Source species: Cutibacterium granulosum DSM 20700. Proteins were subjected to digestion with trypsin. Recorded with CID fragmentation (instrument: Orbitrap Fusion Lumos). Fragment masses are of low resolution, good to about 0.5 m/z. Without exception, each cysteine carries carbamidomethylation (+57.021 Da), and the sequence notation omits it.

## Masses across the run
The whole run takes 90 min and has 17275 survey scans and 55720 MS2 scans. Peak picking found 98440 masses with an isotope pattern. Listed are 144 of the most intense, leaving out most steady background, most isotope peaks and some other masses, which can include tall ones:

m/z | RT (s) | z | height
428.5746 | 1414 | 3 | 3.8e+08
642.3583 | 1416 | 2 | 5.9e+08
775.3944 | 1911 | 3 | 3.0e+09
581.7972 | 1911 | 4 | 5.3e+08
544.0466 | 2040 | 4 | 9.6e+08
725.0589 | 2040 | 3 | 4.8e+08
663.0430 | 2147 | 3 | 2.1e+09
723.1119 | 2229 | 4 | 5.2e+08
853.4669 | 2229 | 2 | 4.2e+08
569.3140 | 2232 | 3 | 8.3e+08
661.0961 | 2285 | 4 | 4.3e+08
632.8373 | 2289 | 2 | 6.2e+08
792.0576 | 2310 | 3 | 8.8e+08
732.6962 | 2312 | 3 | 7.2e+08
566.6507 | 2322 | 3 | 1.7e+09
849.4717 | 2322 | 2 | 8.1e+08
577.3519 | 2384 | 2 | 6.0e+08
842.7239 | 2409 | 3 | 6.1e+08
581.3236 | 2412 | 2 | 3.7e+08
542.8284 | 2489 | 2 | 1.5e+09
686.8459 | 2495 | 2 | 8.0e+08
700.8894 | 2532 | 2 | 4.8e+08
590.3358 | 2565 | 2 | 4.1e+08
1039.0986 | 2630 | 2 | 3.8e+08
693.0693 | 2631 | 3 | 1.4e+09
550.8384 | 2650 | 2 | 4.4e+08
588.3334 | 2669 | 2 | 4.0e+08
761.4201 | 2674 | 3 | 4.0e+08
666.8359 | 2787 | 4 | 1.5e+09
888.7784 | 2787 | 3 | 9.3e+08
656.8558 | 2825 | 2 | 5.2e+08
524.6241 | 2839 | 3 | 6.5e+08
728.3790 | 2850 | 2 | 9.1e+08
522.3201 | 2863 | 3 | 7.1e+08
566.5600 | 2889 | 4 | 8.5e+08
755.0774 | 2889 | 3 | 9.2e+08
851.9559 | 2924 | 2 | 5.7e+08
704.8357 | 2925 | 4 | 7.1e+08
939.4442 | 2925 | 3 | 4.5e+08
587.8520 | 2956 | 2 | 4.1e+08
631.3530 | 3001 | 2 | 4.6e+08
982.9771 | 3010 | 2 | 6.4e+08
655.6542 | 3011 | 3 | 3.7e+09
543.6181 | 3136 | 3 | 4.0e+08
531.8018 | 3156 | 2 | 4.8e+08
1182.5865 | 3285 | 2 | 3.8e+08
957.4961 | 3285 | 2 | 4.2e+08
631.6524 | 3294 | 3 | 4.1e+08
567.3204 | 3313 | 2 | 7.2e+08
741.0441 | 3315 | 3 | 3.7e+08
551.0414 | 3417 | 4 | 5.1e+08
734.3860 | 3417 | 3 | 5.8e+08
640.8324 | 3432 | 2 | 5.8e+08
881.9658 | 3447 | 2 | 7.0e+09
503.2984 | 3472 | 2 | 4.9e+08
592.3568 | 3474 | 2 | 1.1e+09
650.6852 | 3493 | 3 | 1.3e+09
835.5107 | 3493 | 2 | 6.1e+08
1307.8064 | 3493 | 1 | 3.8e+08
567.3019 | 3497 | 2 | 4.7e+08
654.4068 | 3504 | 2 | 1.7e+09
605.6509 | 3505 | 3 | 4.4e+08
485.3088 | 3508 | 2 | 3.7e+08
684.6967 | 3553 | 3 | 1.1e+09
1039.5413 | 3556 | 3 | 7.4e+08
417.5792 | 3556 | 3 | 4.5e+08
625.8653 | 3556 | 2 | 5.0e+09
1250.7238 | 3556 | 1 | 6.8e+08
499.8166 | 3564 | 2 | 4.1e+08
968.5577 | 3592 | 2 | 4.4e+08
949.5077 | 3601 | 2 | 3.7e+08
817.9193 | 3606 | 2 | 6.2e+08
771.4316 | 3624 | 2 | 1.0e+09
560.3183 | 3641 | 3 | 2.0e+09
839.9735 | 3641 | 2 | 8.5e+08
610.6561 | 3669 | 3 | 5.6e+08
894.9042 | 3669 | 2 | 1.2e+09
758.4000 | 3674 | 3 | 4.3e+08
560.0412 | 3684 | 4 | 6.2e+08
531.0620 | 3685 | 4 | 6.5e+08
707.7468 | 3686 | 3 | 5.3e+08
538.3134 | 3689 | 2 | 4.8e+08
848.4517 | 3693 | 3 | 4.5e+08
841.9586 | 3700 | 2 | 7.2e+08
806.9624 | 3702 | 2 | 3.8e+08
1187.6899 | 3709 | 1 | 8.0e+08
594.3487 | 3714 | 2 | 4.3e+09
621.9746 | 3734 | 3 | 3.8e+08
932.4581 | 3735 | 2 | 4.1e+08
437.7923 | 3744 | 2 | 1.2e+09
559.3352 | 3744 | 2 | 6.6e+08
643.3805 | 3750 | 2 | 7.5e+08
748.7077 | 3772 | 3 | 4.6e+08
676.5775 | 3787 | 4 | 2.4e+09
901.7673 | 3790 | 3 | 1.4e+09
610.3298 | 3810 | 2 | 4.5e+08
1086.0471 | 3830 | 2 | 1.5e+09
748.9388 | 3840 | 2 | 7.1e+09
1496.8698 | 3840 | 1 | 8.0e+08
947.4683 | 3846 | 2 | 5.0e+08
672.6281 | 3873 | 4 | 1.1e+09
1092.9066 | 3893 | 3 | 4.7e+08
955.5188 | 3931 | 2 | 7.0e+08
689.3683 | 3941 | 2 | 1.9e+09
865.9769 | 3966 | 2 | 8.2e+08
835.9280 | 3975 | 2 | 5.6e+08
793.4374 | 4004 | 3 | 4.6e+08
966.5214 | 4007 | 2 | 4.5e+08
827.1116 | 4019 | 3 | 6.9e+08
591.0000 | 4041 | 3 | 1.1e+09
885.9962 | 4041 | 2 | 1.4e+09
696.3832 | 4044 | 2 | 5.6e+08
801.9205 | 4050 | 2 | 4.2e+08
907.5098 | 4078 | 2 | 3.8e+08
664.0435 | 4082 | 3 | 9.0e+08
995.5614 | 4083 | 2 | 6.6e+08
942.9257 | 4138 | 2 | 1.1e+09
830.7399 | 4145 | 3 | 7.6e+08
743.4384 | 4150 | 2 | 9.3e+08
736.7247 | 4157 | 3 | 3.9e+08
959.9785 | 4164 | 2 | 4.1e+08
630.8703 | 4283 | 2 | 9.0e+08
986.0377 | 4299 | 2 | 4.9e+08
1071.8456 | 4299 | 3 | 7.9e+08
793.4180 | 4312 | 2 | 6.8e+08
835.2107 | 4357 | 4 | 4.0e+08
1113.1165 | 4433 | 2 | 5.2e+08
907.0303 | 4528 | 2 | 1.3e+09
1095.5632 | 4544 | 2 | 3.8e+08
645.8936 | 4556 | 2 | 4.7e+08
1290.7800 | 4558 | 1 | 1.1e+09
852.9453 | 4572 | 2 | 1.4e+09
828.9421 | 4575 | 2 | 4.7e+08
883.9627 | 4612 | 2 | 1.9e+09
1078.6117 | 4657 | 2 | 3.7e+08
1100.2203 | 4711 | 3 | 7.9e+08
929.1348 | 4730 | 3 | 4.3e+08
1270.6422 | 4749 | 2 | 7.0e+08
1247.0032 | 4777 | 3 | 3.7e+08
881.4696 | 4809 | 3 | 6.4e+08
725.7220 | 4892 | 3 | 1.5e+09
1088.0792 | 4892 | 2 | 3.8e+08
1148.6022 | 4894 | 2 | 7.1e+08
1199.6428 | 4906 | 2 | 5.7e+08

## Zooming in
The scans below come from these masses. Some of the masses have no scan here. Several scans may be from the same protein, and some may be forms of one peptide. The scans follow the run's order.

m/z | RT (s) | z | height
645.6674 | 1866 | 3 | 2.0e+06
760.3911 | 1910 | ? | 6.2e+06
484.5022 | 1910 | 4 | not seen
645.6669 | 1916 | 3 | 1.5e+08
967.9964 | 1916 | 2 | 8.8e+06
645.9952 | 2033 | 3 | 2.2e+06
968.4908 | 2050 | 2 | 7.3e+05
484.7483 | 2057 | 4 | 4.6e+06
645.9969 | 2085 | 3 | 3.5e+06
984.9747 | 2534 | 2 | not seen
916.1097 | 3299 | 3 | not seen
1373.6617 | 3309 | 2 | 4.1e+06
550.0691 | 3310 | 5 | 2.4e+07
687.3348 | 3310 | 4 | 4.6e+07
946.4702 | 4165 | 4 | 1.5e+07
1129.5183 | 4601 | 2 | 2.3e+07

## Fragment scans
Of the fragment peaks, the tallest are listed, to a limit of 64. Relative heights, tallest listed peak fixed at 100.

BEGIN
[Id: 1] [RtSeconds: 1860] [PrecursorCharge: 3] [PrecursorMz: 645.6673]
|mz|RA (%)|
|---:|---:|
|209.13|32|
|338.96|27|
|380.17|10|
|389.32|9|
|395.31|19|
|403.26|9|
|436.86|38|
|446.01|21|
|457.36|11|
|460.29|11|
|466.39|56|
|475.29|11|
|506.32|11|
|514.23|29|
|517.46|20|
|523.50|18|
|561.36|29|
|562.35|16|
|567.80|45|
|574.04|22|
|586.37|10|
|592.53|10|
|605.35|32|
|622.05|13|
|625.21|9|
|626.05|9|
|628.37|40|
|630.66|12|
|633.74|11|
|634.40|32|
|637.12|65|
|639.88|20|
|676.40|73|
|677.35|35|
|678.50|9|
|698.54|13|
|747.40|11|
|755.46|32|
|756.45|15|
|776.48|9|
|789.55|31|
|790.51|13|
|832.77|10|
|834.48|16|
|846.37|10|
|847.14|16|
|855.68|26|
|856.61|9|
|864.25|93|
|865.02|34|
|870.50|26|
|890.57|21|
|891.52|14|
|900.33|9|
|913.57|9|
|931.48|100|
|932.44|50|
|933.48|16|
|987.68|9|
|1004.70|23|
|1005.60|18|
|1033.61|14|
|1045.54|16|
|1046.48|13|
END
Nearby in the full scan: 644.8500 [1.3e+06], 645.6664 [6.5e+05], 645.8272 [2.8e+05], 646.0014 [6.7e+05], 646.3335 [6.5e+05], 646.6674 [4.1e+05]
Fragment matches:
y3: 475.29
y4: 562.35
y6: 747.40
y7: 834.48
y8: 931.48
y8 2+: 466.39
y9: 1045.54
y9 2+: 523.50
y10 2+: 574.04
y16 2+: 864.25
b2: 209.13
b5: 506.32
b6: 605.35
b8: 789.55
b8 2+: 395.31
b9: 890.57
b9 2+: 446.01
b10: 1004.70
b9-H2O 2+: 436.86
b7 2+ or y5 2+: 338.96
b13 2+ or y11 2+: 630.66
y5 or b7: 676.40
parent-H2O 3+: 639.88
b8 M+1: 790.51
b9 M+1: 891.52
y8 M+1: 932.44
b10 M+1: 1005.60
y9 M+1: 1046.48
Best match: HAPSLVALTNPSANSYHR
How sure: confident, 99%

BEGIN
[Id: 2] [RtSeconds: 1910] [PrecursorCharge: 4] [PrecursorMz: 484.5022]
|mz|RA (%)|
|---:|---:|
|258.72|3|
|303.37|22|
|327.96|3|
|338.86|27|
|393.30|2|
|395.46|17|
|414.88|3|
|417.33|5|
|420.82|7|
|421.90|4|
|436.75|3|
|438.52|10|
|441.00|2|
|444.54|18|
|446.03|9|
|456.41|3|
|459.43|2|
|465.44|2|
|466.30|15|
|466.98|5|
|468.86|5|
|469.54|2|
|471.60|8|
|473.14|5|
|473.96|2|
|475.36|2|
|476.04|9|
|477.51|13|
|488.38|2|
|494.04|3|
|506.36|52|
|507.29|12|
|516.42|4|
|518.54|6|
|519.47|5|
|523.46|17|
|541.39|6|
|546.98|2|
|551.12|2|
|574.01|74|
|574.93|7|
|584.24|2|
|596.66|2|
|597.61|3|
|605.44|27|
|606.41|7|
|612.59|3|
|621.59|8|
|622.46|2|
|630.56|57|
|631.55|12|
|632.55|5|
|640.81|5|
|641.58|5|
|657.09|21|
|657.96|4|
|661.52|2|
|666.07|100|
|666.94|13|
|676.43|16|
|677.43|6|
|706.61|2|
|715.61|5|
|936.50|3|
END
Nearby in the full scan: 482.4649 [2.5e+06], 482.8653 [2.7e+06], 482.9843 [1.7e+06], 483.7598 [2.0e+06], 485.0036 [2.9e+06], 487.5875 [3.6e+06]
Same neutral mass as scan 1, at another charge. Shared peaks include scan 1's b5, b6, b8 2+, b9 2+, y3, y8 2+, y9 2+ and y10 2+.
Fragment matches:
y3: 475.36
y8 2+: 466.30
y9 2+: 523.46
y10 2+: 574.01
y12 2+: 666.07
y12 3+: 444.54
y13 2+: 715.61
y13 3+: 477.51
b4: 393.30
b5: 506.36
b6: 605.44
b6 2+: 303.37
b8 2+: 395.46
b9 2+: 446.03
y12-H2O 2+: 657.09
b5-H2O: 488.38
b7 2+ or y5 2+: 338.86
b13-H2O 2+ or y11-H2O 2+: 621.59
y11 2+ or b13 2+: 630.56
y5 or b7: 676.43
b5 M+1: 507.29
b6 M+1: 606.41
Best match: HAPSLVALTNPSANSYHR
How sure: confident, 99%

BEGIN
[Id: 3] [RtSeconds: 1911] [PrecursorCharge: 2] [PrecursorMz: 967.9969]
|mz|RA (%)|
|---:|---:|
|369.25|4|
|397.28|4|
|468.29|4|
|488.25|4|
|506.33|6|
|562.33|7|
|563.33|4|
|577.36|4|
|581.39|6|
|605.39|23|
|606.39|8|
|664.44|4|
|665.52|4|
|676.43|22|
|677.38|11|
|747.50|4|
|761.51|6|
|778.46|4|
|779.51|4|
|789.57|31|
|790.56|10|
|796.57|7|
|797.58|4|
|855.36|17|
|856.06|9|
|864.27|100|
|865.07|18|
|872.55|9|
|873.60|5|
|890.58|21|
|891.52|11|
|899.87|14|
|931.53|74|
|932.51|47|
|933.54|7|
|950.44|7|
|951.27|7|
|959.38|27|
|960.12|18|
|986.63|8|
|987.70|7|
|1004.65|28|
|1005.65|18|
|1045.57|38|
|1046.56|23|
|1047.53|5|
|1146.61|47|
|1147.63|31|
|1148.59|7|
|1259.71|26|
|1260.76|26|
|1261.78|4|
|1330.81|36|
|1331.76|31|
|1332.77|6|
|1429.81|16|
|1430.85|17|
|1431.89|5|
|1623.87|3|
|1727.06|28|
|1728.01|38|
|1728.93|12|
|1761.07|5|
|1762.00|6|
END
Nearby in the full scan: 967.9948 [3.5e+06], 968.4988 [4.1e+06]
The same neutral mass as scan 1, in a different charge state. The peaks in common include scan 1's b8, b9, b10, y4, y6, y8, y9 and y16 2+.
Fragment matches:
y4: 562.33
y6: 747.50
y8: 931.53
y9: 1045.57
y10: 1146.61
y12: 1330.81
y13: 1429.81
y16: 1727.06
y16 2+: 864.27
y17 2+: 899.87
b5: 506.33
b6: 605.39
b8: 789.57
b9: 890.58
b10: 1004.65
b16: 1623.87
b17: 1761.07
b5-H2O: 488.25
b9-H2O: 872.55
b10-H2O: 986.63
a6: 577.36
a8: 761.51
y5 or b7: 676.43
y11 or b13: 1259.71
parent-H2O 2+: 959.38
b6 M+1: 606.39
b8 M+1: 790.56
b9 M+1: 891.52
y8 M+1: 932.51
b10 M+1: 1005.65
y9 M+1: 1046.56
y10 M+1: 1147.63
y12 M+1: 1331.76
y13 M+1: 1430.85
b17 M+1: 1762.00
Best match: HAPSLVALTNPSANSYHR
How sure: confident, 99%

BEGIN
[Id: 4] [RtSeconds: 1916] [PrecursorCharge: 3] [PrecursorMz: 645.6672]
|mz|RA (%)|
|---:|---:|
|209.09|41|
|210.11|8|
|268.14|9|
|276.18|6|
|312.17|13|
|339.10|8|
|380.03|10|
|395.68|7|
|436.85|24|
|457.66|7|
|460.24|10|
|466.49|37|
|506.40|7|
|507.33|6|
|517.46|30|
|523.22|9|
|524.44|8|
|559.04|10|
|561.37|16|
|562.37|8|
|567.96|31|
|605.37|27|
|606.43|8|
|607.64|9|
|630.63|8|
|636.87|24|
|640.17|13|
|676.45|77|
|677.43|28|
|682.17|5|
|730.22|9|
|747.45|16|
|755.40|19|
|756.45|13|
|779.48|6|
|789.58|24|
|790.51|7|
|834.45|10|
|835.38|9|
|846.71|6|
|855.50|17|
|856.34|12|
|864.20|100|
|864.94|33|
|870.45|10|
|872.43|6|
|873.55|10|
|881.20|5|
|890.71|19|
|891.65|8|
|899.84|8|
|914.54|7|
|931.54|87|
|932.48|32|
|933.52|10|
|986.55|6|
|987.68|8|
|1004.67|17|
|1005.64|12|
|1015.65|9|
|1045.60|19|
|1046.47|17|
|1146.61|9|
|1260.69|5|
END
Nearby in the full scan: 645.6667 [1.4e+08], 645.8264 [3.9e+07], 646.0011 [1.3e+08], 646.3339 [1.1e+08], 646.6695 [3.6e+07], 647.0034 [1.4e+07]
Same neutral mass as scan 2, in a different charge state and at about the same time. Recurring here: scan 2's b5, b6, y8 2+ and y9 2+.
Fragment matches:
y2: 312.17
y4: 562.37
y6: 747.45
y7: 834.45
y8: 931.54
y8 2+: 466.49
y9: 1045.60
y9 2+: 523.22
y10: 1146.61
y16 2+: 864.20
y17 2+: 899.84
b2: 209.09
b5: 506.40
b6: 605.37
b8: 789.58
b10: 1004.67
b17 2+: 881.20
y8-NH3: 914.54
b9-H2O 2+: 436.85
b10-H2O: 986.55
b10-NH3: 987.68
b7 2+ or y5 2+: 339.10
y11 2+ or b13 2+: 630.63
y5 or b7: 676.45
b9 or y17-H2O 2+: 890.71
b6 M+1: 606.43
b8 M+1: 790.51
y8 M+1: 932.48
b10 M+1: 1005.64
Best match: HAPSLVALTNPSANSYHR
How sure: confident, 99%

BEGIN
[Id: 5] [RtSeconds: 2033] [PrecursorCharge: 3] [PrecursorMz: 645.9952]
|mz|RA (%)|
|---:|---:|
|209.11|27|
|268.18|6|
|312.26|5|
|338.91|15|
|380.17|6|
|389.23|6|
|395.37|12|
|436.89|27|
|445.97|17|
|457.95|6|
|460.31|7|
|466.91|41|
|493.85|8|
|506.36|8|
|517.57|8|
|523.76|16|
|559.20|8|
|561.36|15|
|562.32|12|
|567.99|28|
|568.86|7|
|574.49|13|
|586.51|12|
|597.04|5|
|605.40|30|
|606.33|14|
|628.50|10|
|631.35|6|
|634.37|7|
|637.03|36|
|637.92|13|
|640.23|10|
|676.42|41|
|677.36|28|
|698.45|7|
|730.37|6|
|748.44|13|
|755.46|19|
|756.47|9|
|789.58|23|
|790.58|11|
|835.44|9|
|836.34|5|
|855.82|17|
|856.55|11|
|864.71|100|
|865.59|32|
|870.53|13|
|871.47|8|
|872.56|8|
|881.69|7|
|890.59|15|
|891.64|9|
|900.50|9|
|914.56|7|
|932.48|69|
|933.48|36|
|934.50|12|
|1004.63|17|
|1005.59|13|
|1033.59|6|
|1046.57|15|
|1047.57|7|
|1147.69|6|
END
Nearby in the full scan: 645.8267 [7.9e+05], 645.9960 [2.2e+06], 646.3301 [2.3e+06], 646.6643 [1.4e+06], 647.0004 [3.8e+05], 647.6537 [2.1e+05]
Compared with scan 1, the neutral mass is about 0.98 Da heavier. The peaks in common include scan 1's b8 2+, b9, b9 2+, b10, y4, y9 2+, y10 2+ and y16 2+.
Fragment matches:
y2: 312.26
y4: 562.32
y5: 677.36
y6: 748.44
y7: 835.44
y8: 932.48
y8 2+: 466.91
y9: 1046.57
y9 2+: 523.76
y10: 1147.69
y10 2+: 574.49
y16 2+: 864.71
b2: 209.11
b5: 506.36
b6: 605.40
b7: 676.42
b7 2+: 338.91
b8: 789.58
b8 2+: 395.37
b9: 890.59
b9 2+: 445.97
b10: 1004.63
b17 2+: 881.69
y6-H2O: 730.37
y8-H2O: 914.56
b9-H2O 2+: 436.89
b10-H2O 2+: 493.85
b9-H2O or b17-H2O 2+: 872.56
parent-H2O 3+: 640.23
b6 M+1: 606.33
b8 M+1: 790.58
y7 M+1: 836.34
b9 M+1: 891.64
y8 M+1: 933.48
b10 M+1: 1005.59
y9 M+1: 1047.57
Best match: HAPSLVALTNPSAN(+0.98)SYHR
How sure: confident, 98%

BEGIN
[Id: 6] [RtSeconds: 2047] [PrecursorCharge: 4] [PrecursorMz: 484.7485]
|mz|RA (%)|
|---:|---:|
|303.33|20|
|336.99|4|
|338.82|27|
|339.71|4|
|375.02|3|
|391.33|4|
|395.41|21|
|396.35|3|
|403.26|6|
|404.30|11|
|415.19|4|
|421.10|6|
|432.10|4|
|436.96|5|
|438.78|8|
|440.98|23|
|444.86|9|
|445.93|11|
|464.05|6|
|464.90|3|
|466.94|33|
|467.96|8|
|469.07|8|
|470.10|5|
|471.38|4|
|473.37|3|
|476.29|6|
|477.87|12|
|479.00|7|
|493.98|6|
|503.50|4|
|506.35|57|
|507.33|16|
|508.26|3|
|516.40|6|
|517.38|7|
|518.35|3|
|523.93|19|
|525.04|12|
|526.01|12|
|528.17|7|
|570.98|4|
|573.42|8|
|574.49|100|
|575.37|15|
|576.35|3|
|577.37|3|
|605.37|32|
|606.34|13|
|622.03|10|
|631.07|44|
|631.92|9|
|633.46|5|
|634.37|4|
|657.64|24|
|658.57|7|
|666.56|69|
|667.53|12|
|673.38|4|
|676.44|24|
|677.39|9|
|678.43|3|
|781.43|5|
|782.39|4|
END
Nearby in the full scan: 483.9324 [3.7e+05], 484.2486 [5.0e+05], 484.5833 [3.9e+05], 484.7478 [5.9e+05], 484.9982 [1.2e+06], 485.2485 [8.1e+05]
The same neutral mass as scan 5, at another charge and at about the same time. The peaks in common include that scan's b6, b7, b7 2+, b8 2+, b9 2+, y8 2+, y9 2+ and y10 2+.
Fragment matches:
y8 2+: 466.94
y9 2+: 523.93
y10 2+: 574.49
y11 2+: 631.07
y12 2+: 666.56
y12 3+: 444.86
y13 3+: 477.87
b5: 506.35
b6: 605.37
b6 2+: 303.33
b7: 676.44
b7 2+: 338.82
b8 2+: 395.41
b9 2+: 445.93
b5 M+1: 507.33
b6 M+1: 606.34
Best match: HAPSLVALTNPSAN(+0.98)SYHR
How sure: fairly confident, 85%

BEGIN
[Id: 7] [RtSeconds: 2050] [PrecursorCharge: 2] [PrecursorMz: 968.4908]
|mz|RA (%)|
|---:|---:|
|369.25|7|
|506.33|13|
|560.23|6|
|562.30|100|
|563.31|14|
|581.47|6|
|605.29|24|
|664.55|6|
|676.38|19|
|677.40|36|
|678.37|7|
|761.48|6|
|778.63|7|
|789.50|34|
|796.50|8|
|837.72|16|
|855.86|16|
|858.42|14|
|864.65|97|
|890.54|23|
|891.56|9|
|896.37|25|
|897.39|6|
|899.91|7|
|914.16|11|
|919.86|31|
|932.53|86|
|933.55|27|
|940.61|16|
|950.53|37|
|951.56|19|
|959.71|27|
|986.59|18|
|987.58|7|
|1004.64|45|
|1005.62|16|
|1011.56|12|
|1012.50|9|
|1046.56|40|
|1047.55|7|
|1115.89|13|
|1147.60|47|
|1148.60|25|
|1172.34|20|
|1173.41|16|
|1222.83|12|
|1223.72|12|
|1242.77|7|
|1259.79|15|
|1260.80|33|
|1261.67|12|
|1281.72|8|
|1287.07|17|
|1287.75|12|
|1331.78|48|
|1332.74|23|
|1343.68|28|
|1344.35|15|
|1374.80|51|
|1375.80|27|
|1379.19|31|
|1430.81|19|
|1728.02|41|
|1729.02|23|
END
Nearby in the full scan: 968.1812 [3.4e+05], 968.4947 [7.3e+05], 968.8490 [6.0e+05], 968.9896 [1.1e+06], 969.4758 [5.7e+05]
The same neutral mass as scan 6, at another charge and at about the same time. Recurring here: scan 6's b5, b6 and b7.
Fragment matches:
y4: 562.30
y5: 677.40
y8: 932.53
y9: 1046.56
y10: 1147.60
y11: 1260.80
y12: 1331.78
y13: 1430.81
y16: 1728.02
y16 2+: 864.65
y17 2+: 899.91
b5: 506.33
b6: 605.29
b7: 676.38
b8: 789.50
b9: 890.54
b10: 1004.64
b13: 1259.79
b14: 1374.80
b10-H2O: 986.59
a8: 761.48
parent-H2O 2+: 959.71
y4 M+1: 563.31
y5 M+1: 678.37
b9 M+1: 891.56
y8 M+1: 933.55
b10 M+1: 1005.62
y9 M+1: 1047.55
y10 M+1: 1148.60
y11 M+1: 1261.67
y12 M+1: 1332.74
b14 M+1: 1375.80
y16 M+1: 1729.02
Best match: HAPSLVALTNPSAN(+0.98)SYHR
How sure: confident, 98%

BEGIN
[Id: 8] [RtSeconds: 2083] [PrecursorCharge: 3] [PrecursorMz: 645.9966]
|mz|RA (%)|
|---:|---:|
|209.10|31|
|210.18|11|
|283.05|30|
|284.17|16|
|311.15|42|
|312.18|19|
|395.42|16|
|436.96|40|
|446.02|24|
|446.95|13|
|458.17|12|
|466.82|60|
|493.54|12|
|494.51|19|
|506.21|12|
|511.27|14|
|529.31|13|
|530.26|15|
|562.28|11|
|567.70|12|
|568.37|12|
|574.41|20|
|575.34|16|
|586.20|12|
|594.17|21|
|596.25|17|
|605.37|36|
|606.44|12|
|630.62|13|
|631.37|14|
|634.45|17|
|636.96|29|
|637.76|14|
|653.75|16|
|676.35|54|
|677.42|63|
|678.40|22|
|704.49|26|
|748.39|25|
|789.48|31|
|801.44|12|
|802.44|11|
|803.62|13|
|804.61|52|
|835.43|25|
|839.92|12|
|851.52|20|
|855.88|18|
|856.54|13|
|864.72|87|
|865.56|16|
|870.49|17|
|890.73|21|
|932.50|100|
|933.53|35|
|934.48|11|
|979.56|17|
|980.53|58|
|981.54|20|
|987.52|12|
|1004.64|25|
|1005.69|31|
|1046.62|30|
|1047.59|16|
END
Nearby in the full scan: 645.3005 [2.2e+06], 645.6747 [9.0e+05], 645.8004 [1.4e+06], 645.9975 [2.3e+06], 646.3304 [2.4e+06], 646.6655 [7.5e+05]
Same neutral mass as scan 7, at another charge. The peaks in common include that scan's b7, b8, b10, y4, y5, y8, y9 and y16 2+.
Fragment matches:
y4: 562.28
y5: 677.42
y6: 748.39
y7: 835.43
y8: 932.50
y8 2+: 466.82
y9: 1046.62
y10 2+: 574.41
y16 2+: 864.72
b2: 209.10
b6: 605.37
b7: 676.35
b8: 789.48
b8 2+: 395.42
b9 2+: 446.02
b10: 1004.64
b13 2+: 630.62
b9-H2O 2+: 436.96
b6 M+1: 606.44
y5 M+1: 678.40
y8 M+1: 933.53
y9 M+1: 1047.59
Best match: HAPSLVALTNPSAN(+0.98)SYHR
How sure: confident, 98%

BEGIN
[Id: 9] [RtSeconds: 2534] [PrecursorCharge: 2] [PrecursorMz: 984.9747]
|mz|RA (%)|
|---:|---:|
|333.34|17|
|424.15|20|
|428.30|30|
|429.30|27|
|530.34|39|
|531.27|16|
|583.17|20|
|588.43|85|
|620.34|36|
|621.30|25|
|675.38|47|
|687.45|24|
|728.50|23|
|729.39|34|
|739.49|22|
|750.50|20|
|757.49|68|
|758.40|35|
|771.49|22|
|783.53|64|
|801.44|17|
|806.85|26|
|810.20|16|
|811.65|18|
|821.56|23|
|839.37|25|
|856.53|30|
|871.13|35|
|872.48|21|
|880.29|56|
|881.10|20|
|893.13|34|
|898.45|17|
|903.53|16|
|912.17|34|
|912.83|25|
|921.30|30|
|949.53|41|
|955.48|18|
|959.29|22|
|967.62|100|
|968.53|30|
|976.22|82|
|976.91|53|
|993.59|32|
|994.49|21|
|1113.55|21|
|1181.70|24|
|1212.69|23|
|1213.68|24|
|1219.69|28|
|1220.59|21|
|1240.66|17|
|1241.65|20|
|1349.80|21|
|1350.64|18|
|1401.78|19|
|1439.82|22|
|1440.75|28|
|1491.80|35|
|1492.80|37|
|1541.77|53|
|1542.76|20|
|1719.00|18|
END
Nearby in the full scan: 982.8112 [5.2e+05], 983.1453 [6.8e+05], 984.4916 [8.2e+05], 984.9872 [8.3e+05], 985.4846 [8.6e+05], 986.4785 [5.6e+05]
Fragment matches:
y2: 333.34
y5: 620.34
y6: 757.49
y7: 856.53
y8: 993.59
y10: 1181.70
y13: 1439.82
y16 2+: 880.29
b5: 530.34
b11: 1113.55
b12: 1212.69
b13: 1349.80
b13 2+: 675.38
b17 2+: 912.17
y3-H2O: 428.30
y6-H2O: 739.49
b8-NH3: 771.49
parent-H2O 2+: 976.22
b5 M+1: 531.27
y6 M+1: 758.40
y8 M+1: 994.49
b13 M+1: 1350.64
Best match: PIFGDNGSGMHVHSSLWK
How sure: confident, 99%

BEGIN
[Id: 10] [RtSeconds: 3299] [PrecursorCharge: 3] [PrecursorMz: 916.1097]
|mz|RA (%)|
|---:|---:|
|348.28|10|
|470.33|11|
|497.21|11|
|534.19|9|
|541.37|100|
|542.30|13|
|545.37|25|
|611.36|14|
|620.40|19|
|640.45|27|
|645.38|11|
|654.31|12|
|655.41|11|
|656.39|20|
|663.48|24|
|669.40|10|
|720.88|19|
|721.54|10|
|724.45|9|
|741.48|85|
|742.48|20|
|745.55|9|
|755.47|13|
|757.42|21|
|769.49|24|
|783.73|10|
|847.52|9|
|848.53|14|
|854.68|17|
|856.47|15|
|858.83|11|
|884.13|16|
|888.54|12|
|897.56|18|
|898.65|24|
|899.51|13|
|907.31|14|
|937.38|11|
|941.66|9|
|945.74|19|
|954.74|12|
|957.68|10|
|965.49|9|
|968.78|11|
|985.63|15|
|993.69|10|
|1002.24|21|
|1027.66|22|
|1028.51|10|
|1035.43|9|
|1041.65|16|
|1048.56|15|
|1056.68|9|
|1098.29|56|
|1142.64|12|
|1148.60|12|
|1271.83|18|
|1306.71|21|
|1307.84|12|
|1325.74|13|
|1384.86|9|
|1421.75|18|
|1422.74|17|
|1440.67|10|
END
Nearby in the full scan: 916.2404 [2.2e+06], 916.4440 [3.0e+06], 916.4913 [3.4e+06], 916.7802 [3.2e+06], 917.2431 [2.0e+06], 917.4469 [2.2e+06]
Against scan 9, the neutral mass is about 777.37 Da heavier. Shared peaks include that scan's y5, y6, y7 and y8.
Fragment matches:
y5: 620.40
y6: 757.42
y7: 856.47
y8: 993.69
y12: 1325.74
y12 2+: 663.48
y13: 1440.67
y13 2+: 720.88
y18 2+: 985.63
y20 2+: 1098.29
b12: 1306.71
b13: 1421.75
b15 2+: 783.73
b12 M+1: 1307.84
b13 M+1: 1422.74
Best match: TATFMPKPIFGDN(+0.98)GSGMHVHSSLWK
How sure: fairly confident, 90%

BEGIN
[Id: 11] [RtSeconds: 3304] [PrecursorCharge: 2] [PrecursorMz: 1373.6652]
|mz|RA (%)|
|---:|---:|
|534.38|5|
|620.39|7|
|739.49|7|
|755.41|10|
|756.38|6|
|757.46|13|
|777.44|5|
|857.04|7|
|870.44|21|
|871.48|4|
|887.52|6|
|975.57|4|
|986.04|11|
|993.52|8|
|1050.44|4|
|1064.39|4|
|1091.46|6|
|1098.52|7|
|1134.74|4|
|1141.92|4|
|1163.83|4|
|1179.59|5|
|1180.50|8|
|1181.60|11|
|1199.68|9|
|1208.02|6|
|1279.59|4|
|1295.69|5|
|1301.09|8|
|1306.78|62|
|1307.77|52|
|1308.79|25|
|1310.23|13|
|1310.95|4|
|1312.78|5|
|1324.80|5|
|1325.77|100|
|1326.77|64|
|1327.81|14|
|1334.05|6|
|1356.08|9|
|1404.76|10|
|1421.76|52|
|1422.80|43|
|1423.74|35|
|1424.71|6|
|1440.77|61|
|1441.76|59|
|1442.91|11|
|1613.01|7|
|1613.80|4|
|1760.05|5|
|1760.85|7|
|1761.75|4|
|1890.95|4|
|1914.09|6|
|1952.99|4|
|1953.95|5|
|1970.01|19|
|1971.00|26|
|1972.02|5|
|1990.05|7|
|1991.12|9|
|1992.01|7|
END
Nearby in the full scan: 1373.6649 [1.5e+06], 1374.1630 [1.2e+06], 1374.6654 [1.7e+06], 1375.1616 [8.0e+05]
The same neutral mass as scan 10, in a different charge state and at about the same time. The peaks in common include scan 10's b12, b13, y5, y6, y8, y12 and y13.
Fragment matches:
y5: 620.39
y6: 757.46
y8: 993.52
y10: 1181.60
y12: 1325.77
y13: 1440.77
y18: 1970.01
b7: 777.44
b10: 1134.74
b12: 1306.78
b13: 1421.76
b18: 1890.95
b19: 1990.05
y6-H2O: 739.49
y8-H2O: 975.57
y18-NH3: 1952.99
b5-H2O: 534.38
b13-NH3: 1404.76
b12 M+1: 1307.77
y12 M+1: 1326.77
b13 M+1: 1422.80
y13 M+1: 1441.76
y18-NH3 M+1: 1953.95
y18 M+1: 1971.00
b19 M+1: 1991.12
Best match: TATFMPKPIFGDN(+0.98)GSGMHVHSSLWK
How sure: confident, 99%

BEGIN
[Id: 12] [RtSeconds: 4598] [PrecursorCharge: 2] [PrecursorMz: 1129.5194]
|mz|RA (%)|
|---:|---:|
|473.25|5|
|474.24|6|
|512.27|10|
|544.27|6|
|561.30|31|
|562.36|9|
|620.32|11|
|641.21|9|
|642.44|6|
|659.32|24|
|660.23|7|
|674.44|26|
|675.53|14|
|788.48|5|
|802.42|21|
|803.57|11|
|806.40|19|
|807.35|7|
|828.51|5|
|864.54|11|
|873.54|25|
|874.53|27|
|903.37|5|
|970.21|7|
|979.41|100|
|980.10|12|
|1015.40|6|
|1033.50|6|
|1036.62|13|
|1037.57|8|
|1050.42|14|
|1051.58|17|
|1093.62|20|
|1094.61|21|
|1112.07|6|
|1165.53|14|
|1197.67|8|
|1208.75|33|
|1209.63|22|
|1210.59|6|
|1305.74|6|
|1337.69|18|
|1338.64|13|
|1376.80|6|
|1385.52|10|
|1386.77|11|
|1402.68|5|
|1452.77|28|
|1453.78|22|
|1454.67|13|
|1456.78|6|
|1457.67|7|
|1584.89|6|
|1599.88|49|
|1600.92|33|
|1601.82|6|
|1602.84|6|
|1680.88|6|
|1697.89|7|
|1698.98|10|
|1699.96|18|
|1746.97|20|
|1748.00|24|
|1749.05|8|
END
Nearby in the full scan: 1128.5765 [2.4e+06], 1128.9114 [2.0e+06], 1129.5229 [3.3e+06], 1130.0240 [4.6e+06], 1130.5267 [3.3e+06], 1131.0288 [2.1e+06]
Fragment matches:
y4: 474.24
y5: 561.30
y6: 674.44
y7: 802.42
y8: 873.54
y9: 1036.62
y10: 1093.62
y11: 1208.75
y12: 1337.69
y13: 1452.77
y14: 1599.88
y15: 1746.97
y17 2+: 979.41
b5: 512.27
b6: 659.32
b7: 806.40
b9: 1050.42
b10: 1165.53
b12: 1385.52
b13: 1456.78
b14: 1584.89
b15: 1697.89
y5-NH3: 544.27
y17-H2O 2+: 970.21
b6-H2O: 641.21
b7-H2O: 788.48
b8-H2O: 903.37
b9-NH3: 1033.50
b15-NH3: 1680.88
y5 M+1: 562.36
b6 M+1: 660.23
y6 M+1: 675.53
y7 M+1: 803.57
b7 M+1: 807.35
y9 M+1: 1037.57
y11 M+1: 1209.63
y12 M+1: 1338.64
y13 M+1: 1453.78
y14 M+1: 1600.92
y15 M+1: 1748.00
Best match: DGEPLFFDEN(+0.98)GYAQLSDLAR
How sure: confident, 98%

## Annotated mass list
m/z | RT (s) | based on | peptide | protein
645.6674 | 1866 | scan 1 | HAPSLVALTNPSANSYHR | Glutamine synthetase (U1F9V5)
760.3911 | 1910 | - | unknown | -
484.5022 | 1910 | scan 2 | HAPSLVALTNPSANSYHR | Glutamine synthetase (U1F9V5)
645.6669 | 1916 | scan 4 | HAPSLVALTNPSANSYHR | Glutamine synthetase (U1F9V5)
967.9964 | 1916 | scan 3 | HAPSLVALTNPSANSYHR | Glutamine synthetase (U1F9V5)
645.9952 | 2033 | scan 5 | HAPSLVALTNPSAN(+0.98)SYHR | Glutamine synthetase (U1F9V5)
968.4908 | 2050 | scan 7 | HAPSLVALTNPSAN(+0.98)SYHR | Glutamine synthetase (U1F9V5)
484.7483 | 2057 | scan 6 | HAPSLVALTNPSAN(+0.98)SYHR | Glutamine synthetase (U1F9V5)
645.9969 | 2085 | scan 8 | HAPSLVALTNPSAN(+0.98)SYHR | Glutamine synthetase (U1F9V5)
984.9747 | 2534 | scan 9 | PIFGDNGSGMHVHSSLWK | Glutamine synthetase (U1F9V5)
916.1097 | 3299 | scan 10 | TATFMPKPIFGDN(+0.98)GSGMHVHSSLWK | Glutamine synthetase (U1F9V5)
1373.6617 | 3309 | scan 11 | TATFMPKPIFGDN(+0.98)GSGMHVHSSLWK | Glutamine synthetase (U1F9V5)
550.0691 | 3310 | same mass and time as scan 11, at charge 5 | TATFMPKPIFGDN(+0.98)GSGMHVHSSLWK | Glutamine synthetase (U1F9V5)
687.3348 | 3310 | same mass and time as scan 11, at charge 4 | TATFMPKPIFGDN(+0.98)GSGMHVHSSLWK | Glutamine synthetase (U1F9V5)
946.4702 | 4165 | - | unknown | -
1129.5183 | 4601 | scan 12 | DGEPLFFDEN(+0.98)GYAQLSDLAR | Glutamine synthetase (U1F9V5)

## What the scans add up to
- Scans 1, 2, 3, 4, 5, 6, 7, 8, 9, 10, 11 and 12: 4 peptides of Glutamine synthetase (H641_07422, U1F9V5). These scans cover residues 255-299 and 308-325 of its 473 residues.